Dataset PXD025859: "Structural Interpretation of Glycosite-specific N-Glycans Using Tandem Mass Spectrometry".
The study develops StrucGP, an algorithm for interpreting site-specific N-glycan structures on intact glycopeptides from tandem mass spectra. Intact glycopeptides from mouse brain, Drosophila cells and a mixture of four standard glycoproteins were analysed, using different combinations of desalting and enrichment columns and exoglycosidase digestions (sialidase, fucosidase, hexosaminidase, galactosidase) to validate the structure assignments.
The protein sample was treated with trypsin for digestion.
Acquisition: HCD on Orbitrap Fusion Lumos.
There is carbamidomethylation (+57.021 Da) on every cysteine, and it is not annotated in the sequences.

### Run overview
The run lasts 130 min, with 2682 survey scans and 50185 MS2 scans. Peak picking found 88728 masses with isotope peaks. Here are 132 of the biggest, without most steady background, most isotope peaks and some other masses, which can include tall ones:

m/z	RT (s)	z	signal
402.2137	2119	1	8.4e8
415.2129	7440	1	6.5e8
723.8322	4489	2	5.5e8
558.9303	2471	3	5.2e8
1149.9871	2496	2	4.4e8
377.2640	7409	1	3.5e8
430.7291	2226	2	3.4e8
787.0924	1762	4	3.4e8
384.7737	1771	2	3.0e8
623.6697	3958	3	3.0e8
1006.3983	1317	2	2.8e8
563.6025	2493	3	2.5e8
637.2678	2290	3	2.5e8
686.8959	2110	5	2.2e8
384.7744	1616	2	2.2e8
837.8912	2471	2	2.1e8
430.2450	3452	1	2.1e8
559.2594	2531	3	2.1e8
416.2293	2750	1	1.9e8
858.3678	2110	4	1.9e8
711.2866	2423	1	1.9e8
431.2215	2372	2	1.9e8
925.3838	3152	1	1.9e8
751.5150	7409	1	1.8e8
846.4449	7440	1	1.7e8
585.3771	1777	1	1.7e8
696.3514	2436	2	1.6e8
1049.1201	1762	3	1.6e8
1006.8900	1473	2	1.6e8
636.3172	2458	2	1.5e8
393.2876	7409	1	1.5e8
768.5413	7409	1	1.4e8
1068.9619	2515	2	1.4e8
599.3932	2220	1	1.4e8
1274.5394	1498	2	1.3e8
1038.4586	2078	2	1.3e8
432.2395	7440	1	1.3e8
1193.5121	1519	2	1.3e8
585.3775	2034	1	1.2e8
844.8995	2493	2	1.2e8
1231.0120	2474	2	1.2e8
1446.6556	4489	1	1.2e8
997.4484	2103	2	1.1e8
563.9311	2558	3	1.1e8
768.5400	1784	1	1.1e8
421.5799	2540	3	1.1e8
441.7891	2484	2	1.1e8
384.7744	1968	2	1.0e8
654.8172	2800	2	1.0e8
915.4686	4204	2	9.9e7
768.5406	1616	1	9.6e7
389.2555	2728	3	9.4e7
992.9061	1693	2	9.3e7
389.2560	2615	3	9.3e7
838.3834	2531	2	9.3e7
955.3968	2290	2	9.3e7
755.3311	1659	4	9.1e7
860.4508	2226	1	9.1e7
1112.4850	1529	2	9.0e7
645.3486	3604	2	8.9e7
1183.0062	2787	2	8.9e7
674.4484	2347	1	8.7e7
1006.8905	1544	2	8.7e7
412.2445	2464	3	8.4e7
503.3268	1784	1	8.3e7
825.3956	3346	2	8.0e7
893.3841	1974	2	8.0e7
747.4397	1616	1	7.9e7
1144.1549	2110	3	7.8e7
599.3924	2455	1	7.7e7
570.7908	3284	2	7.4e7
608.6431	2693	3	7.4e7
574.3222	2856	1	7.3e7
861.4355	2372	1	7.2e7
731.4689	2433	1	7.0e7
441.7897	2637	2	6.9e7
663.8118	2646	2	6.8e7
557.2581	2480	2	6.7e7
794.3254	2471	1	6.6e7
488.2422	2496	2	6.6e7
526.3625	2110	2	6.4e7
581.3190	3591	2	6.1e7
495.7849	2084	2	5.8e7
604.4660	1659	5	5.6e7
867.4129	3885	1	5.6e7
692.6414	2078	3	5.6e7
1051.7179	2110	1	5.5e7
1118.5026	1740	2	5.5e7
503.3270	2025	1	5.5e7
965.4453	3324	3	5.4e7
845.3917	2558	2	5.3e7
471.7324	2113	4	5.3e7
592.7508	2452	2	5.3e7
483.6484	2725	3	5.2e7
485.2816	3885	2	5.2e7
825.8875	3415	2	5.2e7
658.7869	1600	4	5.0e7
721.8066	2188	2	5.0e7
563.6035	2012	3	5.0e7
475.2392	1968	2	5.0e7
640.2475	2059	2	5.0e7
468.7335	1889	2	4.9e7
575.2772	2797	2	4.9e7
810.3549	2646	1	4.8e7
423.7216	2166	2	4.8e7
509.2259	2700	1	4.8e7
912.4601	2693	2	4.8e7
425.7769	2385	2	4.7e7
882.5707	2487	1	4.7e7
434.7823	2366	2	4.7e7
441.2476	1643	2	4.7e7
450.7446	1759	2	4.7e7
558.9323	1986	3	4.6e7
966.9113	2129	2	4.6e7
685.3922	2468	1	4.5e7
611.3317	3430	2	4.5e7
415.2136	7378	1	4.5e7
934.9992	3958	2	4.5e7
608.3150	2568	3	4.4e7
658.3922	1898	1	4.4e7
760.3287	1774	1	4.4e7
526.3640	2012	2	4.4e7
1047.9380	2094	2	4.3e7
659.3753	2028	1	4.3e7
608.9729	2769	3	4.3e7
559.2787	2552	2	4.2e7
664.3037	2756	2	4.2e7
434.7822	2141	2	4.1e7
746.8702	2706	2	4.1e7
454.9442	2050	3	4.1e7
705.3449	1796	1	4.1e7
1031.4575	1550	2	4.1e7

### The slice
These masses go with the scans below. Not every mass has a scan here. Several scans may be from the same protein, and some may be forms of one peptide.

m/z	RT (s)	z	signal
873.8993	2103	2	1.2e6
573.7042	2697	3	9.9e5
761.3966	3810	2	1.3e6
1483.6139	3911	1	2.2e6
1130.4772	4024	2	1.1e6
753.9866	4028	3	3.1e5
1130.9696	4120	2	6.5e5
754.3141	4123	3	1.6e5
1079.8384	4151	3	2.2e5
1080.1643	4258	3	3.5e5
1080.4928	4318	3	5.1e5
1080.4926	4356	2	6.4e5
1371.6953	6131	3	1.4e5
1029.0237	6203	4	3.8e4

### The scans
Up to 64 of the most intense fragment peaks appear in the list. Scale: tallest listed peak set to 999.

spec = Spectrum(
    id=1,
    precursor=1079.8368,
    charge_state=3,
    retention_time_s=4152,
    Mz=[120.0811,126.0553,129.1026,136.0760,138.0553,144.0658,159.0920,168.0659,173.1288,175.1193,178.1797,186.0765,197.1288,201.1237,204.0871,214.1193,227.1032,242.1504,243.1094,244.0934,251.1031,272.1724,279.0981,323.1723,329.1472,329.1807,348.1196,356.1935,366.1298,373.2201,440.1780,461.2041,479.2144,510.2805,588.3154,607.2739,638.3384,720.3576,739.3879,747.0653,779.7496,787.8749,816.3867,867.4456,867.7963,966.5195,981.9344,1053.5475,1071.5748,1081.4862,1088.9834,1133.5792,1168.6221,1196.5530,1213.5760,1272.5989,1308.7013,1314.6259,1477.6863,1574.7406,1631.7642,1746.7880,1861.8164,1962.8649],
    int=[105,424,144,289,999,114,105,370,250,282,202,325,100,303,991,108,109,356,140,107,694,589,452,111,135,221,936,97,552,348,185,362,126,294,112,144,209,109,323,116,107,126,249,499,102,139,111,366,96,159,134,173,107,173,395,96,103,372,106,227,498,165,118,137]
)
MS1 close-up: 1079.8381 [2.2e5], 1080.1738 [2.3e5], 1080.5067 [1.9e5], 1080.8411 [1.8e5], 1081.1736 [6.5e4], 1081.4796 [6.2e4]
Sequence: DYSLQIQNVDVTDDGPYTCSVQTQHTPR
Conf.: 0.99
Source protein: Neuronal growth regulator 1 (Negr1, Q80Z24)
Annotated peaks: imm Y 136.0760 | internal SL-CO 173.1288 | y1 175.1193 | internal SL 201.1237 | internal NV 214.1193 | internal LQ 242.1504 | internal QN 243.1094 | a2 251.1031 | y2 272.1724 | b2 279.0981 | internal NVD 329.1472 | internal SLQ 329.1807 | b3-H2O 348.1196 | y3-NH3 356.1935 | b3 366.1298 | y3 373.2201 | b4-H2O 461.2041 | b4 479.2144 | y4 510.2805 | b5 607.2739 | y5 638.3384 | b6 720.3576 | y6 739.3879 | y13^2 787.8749 | y14^2 816.3867 | y7 867.4456 | y8 966.5195 | y17^2 981.9344 | y9 1053.5475 | y19^2 1088.9834 | y10-NH3 1196.5530 | y10 1213.5760 | y11 1314.6259 | y12 1477.6863 | y13 1574.7406 | y14 1631.7642 | y15 1746.7880 | y16 1861.8164 | y17 1962.8649

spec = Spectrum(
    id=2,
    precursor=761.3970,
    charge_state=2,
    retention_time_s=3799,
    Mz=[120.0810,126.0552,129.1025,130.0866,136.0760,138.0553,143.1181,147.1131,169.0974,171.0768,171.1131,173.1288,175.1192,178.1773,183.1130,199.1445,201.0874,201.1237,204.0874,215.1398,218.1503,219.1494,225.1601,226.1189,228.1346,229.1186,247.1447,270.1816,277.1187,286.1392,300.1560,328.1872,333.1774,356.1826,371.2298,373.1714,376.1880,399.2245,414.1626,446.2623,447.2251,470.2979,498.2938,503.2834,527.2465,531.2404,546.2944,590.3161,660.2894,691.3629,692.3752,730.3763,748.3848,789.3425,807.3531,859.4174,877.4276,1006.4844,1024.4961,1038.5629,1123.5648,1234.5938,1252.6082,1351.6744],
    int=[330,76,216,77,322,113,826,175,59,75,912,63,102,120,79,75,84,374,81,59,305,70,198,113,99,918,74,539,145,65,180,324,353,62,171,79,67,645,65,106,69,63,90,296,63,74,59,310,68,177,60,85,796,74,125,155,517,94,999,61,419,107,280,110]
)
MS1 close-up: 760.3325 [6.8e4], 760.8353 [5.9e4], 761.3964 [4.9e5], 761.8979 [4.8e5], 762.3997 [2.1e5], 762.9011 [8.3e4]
Sequence: AVVQ(+0.98)VFEGTSGIDAK
Conf.: 0.99
Source protein: V-type proton ATPase subunit B, brain isoform (Atp6v1b2, P62814)
Annotated peaks: imm F 120.0810 | y1-H2O 129.1025 | y1-NH3 130.0866 | a2 143.1181 | y1 147.1131 | b2 171.1131 | internal VV 199.1445 | y2-NH3 201.1237 | y2 218.1503 | internal VF-CO 219.1494 | internal VQ(+0.98) 229.1186 | internal VF 247.1447 | b3 270.1816 | internal FE 277.1187 | internal GID 286.1392 | internal IDA 300.1560 | internal VVQ(+0.98) 328.1872 | y3 333.1774 | a4 371.2298 | internal SGID 373.1714 | internal Q(+0.98)VF 376.1880 | b4 399.2245 | y4 446.2623 | a5 470.2979 | b5 498.2938 | y5 503.2834 | y6 590.3161 | y7 691.3629 | y8-H2O 730.3763 | y8 748.3848 | y9-H2O 859.4174 | y9 877.4276 | y10-H2O 1006.4844 | y10 1024.4961 | y11 1123.5648 | y12-H2O 1234.5938 | y12 1252.6082 | y13 1351.6744

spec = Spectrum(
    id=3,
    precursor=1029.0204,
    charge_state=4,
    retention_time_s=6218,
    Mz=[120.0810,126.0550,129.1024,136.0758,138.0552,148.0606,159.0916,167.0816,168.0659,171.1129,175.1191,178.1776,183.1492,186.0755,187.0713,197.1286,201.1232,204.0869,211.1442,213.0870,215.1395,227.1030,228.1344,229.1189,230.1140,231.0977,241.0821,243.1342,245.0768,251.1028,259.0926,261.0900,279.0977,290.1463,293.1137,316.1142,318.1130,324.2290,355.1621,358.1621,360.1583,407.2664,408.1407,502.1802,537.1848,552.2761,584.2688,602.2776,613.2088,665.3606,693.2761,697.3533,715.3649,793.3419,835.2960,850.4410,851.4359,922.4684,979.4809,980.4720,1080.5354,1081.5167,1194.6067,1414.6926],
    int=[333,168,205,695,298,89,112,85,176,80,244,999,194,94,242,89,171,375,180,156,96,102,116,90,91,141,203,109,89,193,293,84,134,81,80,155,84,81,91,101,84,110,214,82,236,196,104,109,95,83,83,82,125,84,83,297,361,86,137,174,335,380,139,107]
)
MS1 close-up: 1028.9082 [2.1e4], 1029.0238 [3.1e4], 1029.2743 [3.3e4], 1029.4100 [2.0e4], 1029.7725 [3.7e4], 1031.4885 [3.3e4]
Sequence: N(+0.98)GSITQIPILTMPNDDITHPIPDLTGYITEGQ(+0.98)IYVDR
Conf.: 0.85
Source protein: V-type proton ATPase subunit B, brain isoform (Atp6v1b2, P62814) (or a close relative)
Annotated peaks: imm Y 136.0758 | y1 175.1191 | y2 290.1463 | internal EGQ(+0.98) 316.1142 | internal IPI 324.2290 | b4-H2O 355.1621 | y4 552.2761 | b6-H2O 584.2688 | b6 602.2776 | y5 665.3606 | b7-H2O 697.3533 | b7 715.3649 | y7 851.4359 | y8 980.4720 | b20^2 1080.5354 | y9 1081.5167 | y10 1194.6067 | y12 1414.6926

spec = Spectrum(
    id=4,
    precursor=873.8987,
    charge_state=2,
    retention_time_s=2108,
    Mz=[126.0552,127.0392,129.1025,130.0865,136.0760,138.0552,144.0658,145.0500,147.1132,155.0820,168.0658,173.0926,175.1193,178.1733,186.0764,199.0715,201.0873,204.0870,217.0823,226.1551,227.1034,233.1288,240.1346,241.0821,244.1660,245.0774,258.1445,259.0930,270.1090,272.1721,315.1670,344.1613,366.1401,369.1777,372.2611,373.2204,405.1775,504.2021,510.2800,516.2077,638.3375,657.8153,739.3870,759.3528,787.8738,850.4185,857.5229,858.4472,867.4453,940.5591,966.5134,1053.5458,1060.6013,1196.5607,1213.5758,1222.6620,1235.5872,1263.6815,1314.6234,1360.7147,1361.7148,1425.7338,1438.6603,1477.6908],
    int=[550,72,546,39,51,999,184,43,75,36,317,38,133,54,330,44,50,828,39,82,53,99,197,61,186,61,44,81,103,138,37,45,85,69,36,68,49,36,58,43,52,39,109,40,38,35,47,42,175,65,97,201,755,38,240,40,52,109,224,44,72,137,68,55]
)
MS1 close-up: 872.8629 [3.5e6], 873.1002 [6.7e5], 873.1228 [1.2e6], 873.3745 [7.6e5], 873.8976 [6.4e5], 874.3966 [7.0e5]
Relative to scan 1, this peptide measures about 1490.71 Da lighter. Shared peaks include scan 1's y6, y7, y8, y9, y10, y11, y12 and y13^2.
Sequence: DGPYTCSVQTQHTPR
Conf.: 0.99
Source protein: Neuronal growth regulator 1 (Negr1, Q80Z24)
Annotated peaks: imm Y 136.0760 | y1 175.1193 | b3 270.1090 | y2 272.1721 | internal SVQ 315.1670 | y3 373.2204 | y4 510.2800 | b5-H2O 516.2077 | y5 638.3375 | y11^2 657.8153 | y6 739.3870 | y13^2 787.8738 | y7-NH3 850.4185 | y7 867.4453 | y8 966.5134 | y9 1053.5458 | y10-NH3 1196.5607 | y10 1213.5758 | y11 1314.6234 | y12 1477.6908

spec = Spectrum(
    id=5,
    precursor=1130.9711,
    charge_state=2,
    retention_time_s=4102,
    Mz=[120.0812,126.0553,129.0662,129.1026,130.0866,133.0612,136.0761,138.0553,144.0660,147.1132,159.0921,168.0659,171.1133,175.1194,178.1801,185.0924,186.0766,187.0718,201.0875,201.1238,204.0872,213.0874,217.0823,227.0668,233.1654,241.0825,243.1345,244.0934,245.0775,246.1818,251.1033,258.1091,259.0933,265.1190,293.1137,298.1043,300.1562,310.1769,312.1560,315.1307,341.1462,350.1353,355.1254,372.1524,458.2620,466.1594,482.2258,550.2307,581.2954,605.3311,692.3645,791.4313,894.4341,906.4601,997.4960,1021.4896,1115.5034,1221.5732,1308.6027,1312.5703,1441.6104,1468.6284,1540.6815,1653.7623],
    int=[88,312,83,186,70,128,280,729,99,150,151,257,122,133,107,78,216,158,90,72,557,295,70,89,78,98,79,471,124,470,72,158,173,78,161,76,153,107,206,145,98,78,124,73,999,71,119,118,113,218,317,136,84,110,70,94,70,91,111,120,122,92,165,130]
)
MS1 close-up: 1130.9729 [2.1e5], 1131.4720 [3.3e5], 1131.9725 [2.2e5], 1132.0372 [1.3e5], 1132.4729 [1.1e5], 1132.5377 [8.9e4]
Sequence: DQAGEYECSAEN(+0.98)DVSFPDVK
Conf.: 0.99
Source protein: Neuronal growth regulator 1 (Negr1, Q80Z24)
Annotated peaks: imm F 120.0812 | y1-H2O 129.1026 | y1-NH3 130.0866 | imm Y 136.0761 | y1 147.1132 | b2-NH3 227.0668 | b2 244.0934 | y2 246.1818 | internal AGE 258.1091 | b3-NH3 298.1043 | internal PDV 312.1560 | b3 315.1307 | internal GEY 350.1353 | b4-NH3 355.1254 | b4 372.1524 | y4 458.2620 | y5 605.3311 | y6 692.3645 | y7 791.4313 | y8 906.4601 | y9 1021.4896 | y11 1221.5732 | y12 1308.6027 | y13 1468.6284

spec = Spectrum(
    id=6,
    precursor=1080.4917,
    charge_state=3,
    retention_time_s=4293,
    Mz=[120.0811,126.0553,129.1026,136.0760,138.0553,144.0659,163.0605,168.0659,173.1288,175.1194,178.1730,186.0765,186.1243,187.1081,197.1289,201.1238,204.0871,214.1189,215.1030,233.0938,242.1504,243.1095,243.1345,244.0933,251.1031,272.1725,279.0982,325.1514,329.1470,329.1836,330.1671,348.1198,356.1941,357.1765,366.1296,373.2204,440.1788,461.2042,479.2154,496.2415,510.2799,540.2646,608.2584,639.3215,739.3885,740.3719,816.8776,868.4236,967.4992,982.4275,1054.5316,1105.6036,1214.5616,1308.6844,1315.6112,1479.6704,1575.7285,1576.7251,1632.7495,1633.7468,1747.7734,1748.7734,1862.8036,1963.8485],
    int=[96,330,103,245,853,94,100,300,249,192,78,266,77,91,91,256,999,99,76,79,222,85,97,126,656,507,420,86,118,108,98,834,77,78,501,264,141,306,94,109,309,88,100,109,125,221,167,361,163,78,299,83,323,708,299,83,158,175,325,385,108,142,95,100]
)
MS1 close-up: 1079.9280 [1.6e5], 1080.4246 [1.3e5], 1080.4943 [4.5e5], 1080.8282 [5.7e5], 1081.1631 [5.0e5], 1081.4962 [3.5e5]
Relative to scan 1, the neutral mass is about 1.96 Da heavier. Recurring here: that scan's b2, b3, b4, y1, y2, y3 and y4.
Sequence: DYSLQ(+0.98)IQNVDVTDDGPYTCSVQTQ(+0.98)HTPR
Conf.: 0.85
Also possible: DYSLQ(+0.98)IQNVDVTDDGPYTCSVQ(+0.98)TQHTPR 0.05
Source protein: Neuronal growth regulator 1 (Negr1, Q80Z24)
Annotated peaks for the first candidate: imm Y 136.0760 | internal SL-CO 173.1288 | y1 175.1194 | internal NV-CO 186.1243 | internal SV 187.1081 | internal SL 201.1238 | internal NV 214.1189 | internal VD 215.1030 | internal IQ 242.1504 | internal QN 243.1095 | internal LQ(+0.98) 243.1345 | a2 251.1031 | y2 272.1725 | b2 279.0982 | internal NVD 329.1470 | internal VQT 329.1836 | internal SLQ(+0.98) 330.1671 | b3-H2O 348.1198 | y3-NH3 356.1941 | b3 366.1296 | y3 373.2204 | b4-H2O 461.2042 | b4 479.2154 | y4 510.2799 | b5 608.2584 | y5 639.3215 | y6 740.3719 | y14^2 816.8776 | y7 868.4236 | y8 967.4992 | y17^2 982.4275 | y9 1054.5316 | y10 1214.5616 | y11 1315.6112 | y13 1575.7285 | y13 iso1 1576.7251 | y14 1632.7495 | y14 iso1 1633.7468 | y15 1747.7734 | y15 iso1 1748.7734 | y16 1862.8036 | y17 1963.8485

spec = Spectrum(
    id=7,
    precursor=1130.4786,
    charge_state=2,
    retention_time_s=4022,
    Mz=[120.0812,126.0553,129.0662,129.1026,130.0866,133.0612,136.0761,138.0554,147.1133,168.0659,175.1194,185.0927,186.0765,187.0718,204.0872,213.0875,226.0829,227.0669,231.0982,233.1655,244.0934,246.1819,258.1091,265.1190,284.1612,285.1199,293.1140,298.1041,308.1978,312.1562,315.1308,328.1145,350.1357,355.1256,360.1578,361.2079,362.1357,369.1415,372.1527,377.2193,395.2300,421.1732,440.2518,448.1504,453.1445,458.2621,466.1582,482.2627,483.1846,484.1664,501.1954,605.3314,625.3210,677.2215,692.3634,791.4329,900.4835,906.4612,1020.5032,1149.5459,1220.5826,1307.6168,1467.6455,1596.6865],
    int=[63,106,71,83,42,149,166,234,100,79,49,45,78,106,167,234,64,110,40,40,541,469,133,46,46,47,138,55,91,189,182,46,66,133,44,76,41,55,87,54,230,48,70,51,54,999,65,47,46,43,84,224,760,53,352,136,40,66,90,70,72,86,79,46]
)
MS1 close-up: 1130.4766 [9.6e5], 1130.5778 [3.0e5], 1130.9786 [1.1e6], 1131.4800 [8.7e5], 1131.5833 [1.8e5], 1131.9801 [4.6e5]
Relative to scan 5, this peptide measures about 0.99 Da lighter. Recurring here: scan 5's b4, y1, y2, y4, y5, y6, y7 and y8. Shifted by that mass: that scan's y9 to 1020.5032, y11 to 1220.5826, y12 to 1307.6168, y13 to 1467.6455.
Sequence: DQAGEYECSAENDVSFPDVK
Conf.: 0.99
Source protein: Neuronal growth regulator 1 (Negr1, Q80Z24)
Annotated peaks: imm F 120.0812 | internal AG 129.0662 | y1-H2O 129.1026 | y1-NH3 130.0866 | imm Y 136.0761 | y1 147.1133 | internal PD-CO 185.0927 | internal GE 187.0718 | internal PD 213.0875 | b2-H2O 226.0829 | b2-NH3 227.0669 | b2 244.0934 | y2 246.1819 | internal AGE 258.1091 | internal EY-CO 265.1190 | internal EY 293.1140 | b3-NH3 298.1041 | internal PDV 312.1562 | b3 315.1308 | internal GEY 350.1357 | b4-NH3 355.1256 | internal FPD 360.1578 | y3 361.2079 | b4 372.1527 | internal AGEY 421.1732 | y4-H2O 440.2518 | internal ECSA 448.1504 | internal YEC 453.1445 | y4 458.2621 | b5-H2O 483.1846 | b5-NH3 484.1664 | b5 501.1954 | y5 605.3314 | y6 692.3634 | y7 791.4329 | y8 906.4612 | y9 1020.5032 | y10 1149.5459 | y11 1220.5826 | y12 1307.6168 | y13 1467.6455 | y14 1596.6865

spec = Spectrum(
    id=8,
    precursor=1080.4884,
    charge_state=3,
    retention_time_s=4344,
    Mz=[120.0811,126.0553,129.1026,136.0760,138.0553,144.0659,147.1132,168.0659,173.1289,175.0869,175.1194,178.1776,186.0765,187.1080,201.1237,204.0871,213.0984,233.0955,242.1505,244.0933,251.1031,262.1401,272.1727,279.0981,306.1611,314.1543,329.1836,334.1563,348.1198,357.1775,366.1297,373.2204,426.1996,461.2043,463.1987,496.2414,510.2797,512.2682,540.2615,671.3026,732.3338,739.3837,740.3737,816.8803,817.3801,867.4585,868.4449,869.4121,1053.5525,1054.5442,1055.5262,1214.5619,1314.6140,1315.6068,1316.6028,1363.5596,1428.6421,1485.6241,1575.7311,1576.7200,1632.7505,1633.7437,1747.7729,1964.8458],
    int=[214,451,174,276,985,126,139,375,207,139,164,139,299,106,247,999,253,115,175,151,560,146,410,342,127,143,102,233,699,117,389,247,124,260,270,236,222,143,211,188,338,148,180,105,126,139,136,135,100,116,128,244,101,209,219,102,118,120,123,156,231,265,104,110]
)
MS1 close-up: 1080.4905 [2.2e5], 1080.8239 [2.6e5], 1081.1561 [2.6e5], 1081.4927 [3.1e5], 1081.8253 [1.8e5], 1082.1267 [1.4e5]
Sequence: DYSLQ(+0.98)IQNVDVTDDGPYTCSVQ(+0.98)TQHTPR
Conf.: 0.35
Also possible: DYSLQ(+0.98)IQNVDVTDDGPYTCSVQTQ(+0.98)HTPR 0.35; DYSLQIQNVDVTDDGPYTCSVQTQ(+0.98)HTPR as its M+1 isotope 0.20
Source protein: Neuronal growth regulator 1 (Negr1, Q80Z24)
Annotated peaks for the first candidate: imm Y 136.0760 | y1 175.1194 | a2 251.1031 | y2 272.1727 | b2 279.0981 | b3-H2O 348.1198 | b3 366.1297 | y3 373.2204 | b4-H2O 461.2043 | y4 510.2797 | y6 739.3837 | y14^2 816.8803 | y14^2 iso1 817.3801 | y10 1214.5619 | y11 1315.6068 | y23^2 1316.6028 | y13 1575.7311 | y14 1632.7505 | y14 iso1 1633.7437 | y15 1747.7729

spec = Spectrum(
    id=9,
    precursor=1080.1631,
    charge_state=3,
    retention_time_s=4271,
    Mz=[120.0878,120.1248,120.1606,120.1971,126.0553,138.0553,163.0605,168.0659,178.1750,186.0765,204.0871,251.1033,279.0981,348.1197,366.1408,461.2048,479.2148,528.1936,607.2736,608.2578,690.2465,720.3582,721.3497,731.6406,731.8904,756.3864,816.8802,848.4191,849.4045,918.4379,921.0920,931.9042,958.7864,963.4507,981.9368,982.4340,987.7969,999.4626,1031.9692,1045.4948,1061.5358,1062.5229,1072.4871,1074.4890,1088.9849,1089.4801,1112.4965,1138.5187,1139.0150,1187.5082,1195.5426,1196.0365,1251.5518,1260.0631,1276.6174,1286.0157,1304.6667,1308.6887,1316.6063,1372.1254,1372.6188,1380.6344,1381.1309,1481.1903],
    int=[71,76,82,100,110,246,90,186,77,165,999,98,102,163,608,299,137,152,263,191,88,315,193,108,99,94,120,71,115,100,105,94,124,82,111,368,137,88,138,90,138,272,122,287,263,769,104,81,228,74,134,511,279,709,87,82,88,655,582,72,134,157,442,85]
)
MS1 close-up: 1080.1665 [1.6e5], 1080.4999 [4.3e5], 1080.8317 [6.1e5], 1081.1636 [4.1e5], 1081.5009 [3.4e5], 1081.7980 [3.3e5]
Sequence: DYSLQIQNVDVTDDGPYTCSVQ(+0.98)TQHTPR
Conf.: 0.45
Also possible: DYSLQIQNVDVTDDGPYTCSVQTQ(+0.98)HTPR 0.40
Source protein: Neuronal growth regulator 1 (Negr1, Q80Z24), if the peptide is right
Annotated peaks for the first candidate: a2 251.1033 | b2 279.0981 | b3-H2O 348.1197 | b4-H2O 461.2048 | b4 479.2148 | b5 607.2736 | b6 720.3582 | y14^2 816.8802 | b7 848.4191 | y16^2 931.9042 | y17^2 982.4340 | y18^2 1031.9692 | b9 1061.5358 | precursor-NH3^3 1074.4890 | y19^2 1089.4801 | y20^2 1139.0150 | y21-NH3^2 1187.5082 | y21^2 1196.0365 | y22-NH3^2 1251.5518 | y22^2 1260.0631 | y23^2 1316.6063 | y24-NH3^2 1372.1254 | y24-NH3^2 iso1 1372.6188 | y24^2 1380.6344 | y24^2 iso1 1381.1309

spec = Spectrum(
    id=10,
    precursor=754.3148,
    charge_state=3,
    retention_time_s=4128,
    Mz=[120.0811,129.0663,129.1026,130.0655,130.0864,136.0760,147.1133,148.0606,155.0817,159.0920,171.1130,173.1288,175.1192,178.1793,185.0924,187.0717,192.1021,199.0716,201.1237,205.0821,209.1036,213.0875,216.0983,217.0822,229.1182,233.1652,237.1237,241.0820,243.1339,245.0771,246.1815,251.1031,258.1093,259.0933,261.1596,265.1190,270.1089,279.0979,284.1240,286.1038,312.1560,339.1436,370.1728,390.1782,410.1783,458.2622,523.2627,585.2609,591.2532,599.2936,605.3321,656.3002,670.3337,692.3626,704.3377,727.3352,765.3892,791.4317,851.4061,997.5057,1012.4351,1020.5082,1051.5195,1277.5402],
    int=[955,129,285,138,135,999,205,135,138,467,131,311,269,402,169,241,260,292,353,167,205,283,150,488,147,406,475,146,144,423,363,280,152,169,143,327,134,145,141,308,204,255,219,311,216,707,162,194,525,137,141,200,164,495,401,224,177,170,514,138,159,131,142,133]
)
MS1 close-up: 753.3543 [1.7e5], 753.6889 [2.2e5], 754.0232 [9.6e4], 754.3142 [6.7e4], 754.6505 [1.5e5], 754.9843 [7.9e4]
The same neutral mass as scan 5, in a different charge state and at about the same time. A modification may sit on another residue here, which would move the fragments between the two sites. Shared peaks include that scan's y1, y2, y4, y5, y6 and y7.
Sequence: DQ(+0.98)AGEYECSAENDVSFPDVK
Conf.: 0.85
Source protein: Neuronal growth regulator 1 (Negr1, Q80Z24)
Annotated peaks: imm F 120.0811 | y1-H2O 129.1026 | y1-NH3 130.0864 | imm Y 136.0760 | y1 147.1133 | a2 217.0822 | b2 245.0771 | y2 246.1815 | internal Q(+0.98)AG 258.1093 | internal PDV 312.1560 | y4 458.2622 | y5 605.3321 | y6 692.3626 | y7 791.4317 | y9 1020.5082

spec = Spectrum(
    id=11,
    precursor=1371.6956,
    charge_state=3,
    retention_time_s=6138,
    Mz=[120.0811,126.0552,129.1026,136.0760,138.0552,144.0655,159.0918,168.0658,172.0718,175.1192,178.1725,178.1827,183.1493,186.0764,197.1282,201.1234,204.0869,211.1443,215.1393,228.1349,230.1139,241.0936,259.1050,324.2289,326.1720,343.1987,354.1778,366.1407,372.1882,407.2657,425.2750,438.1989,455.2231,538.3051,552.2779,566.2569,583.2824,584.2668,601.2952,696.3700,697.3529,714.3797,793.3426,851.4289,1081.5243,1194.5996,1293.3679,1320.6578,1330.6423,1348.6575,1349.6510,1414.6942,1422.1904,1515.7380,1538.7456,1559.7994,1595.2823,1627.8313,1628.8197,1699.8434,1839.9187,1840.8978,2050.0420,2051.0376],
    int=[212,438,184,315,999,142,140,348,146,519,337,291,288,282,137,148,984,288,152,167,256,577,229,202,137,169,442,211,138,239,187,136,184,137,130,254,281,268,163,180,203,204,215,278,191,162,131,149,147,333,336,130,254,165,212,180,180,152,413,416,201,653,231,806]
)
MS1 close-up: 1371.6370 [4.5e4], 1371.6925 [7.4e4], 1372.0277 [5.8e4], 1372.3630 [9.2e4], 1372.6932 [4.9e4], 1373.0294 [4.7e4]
Sequence: NGSITQIPILTMPNDDITHPIPDLTGYITEGQ(+0.98)IYVDR as its M+1 isotope
Conf.: 0.90
Source protein: V-type proton ATPase subunit B, brain isoform (Atp6v1b2, P62814) (or a close relative)
Annotated peaks: imm Y 136.0760 | b2 172.0718 | y1 175.1192 | internal IP-CO 183.1493 | internal IT-H2O 197.1282 | internal SI 201.1234 | internal IP 211.1443 | internal IT 215.1393 | internal TQ 230.1139 | b3-H2O 241.0936 | b3 259.1050 | internal IPI 324.2289 | internal IPD 326.1720 | internal ITQ 343.1987 | b4-H2O 354.1778 | b4 372.1882 | internal PILT 425.2750 | b5-H2O 455.2231 | y4 552.2779 | b6-H2O 583.2824 | b6-NH3 584.2668 | b6 601.2952 | b7-H2O 696.3700 | b7-NH3 697.3529 | b7 714.3797 | y7 851.4289 | y9 1081.5243 | y10 1194.5996 | y12 1414.6942 | y25^2 1422.1904 | y13 1515.7380 | y14 1628.8197 | y30^2 1699.8434 | y16 1840.8978 | y18 2051.0376

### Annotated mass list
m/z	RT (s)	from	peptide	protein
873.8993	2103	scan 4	DGPYTCSVQTQHTPR	Negr1
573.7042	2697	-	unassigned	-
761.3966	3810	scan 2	AVVQ(+0.98)VFEGTSGIDAK	Atp6v1b2
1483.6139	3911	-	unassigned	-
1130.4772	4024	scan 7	DQAGEYECSAENDVSFPDVK	Negr1
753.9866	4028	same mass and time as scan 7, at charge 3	DQAGEYECSAENDVSFPDVK	Negr1
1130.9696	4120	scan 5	DQAGEYECSAEN(+0.98)DVSFPDVK	Negr1
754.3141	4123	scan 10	DQ(+0.98)AGEYECSAENDVSFPDVK	Negr1
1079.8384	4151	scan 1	DYSLQIQNVDVTDDGPYTCSVQTQHTPR	Negr1
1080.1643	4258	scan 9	DYSLQIQNVDVTDDGPYTCSVQ(+0.98)TQHTPR (only a guess)	Negr1, if the peptide is right
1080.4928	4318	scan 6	DYSLQ(+0.98)IQNVDVTDDGPYTCSVQTQ(+0.98)HTPR (site uncertain)	Negr1
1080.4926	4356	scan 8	DYSLQ(+0.98)IQNVDVTDDGPYTCSVQ(+0.98)TQHTPR (modification uncertain)	Negr1
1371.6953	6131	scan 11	NGSITQIPILTMPNDDITHPIPDLTGYITEGQ(+0.98)IYVDR as its M+1 isotope	Atp6v1b2 (or a close relative)
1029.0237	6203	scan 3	N(+0.98)GSITQIPILTMPNDDITHPIPDLTGYITEGQ(+0.98)IYVDR	Atp6v1b2 (or a close relative)

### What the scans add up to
- Scans 1, 4, 5, 6, 7, 8 and 10: 3 peptides of Neuronal growth regulator 1 (Negr1, Q80Z24). These scans cover residues 94-121 and 190-209 of its 348 residues. Scan 9 may belong here too.
- Scans 2, 3 and 11: 2 peptides of V-type proton ATPase subunit B, brain isoform (Atp6v1b2, P62814). These scans cover residues 94-108 and 345-381 of its 511 residues. 1 of the peptides could also come from a close relative.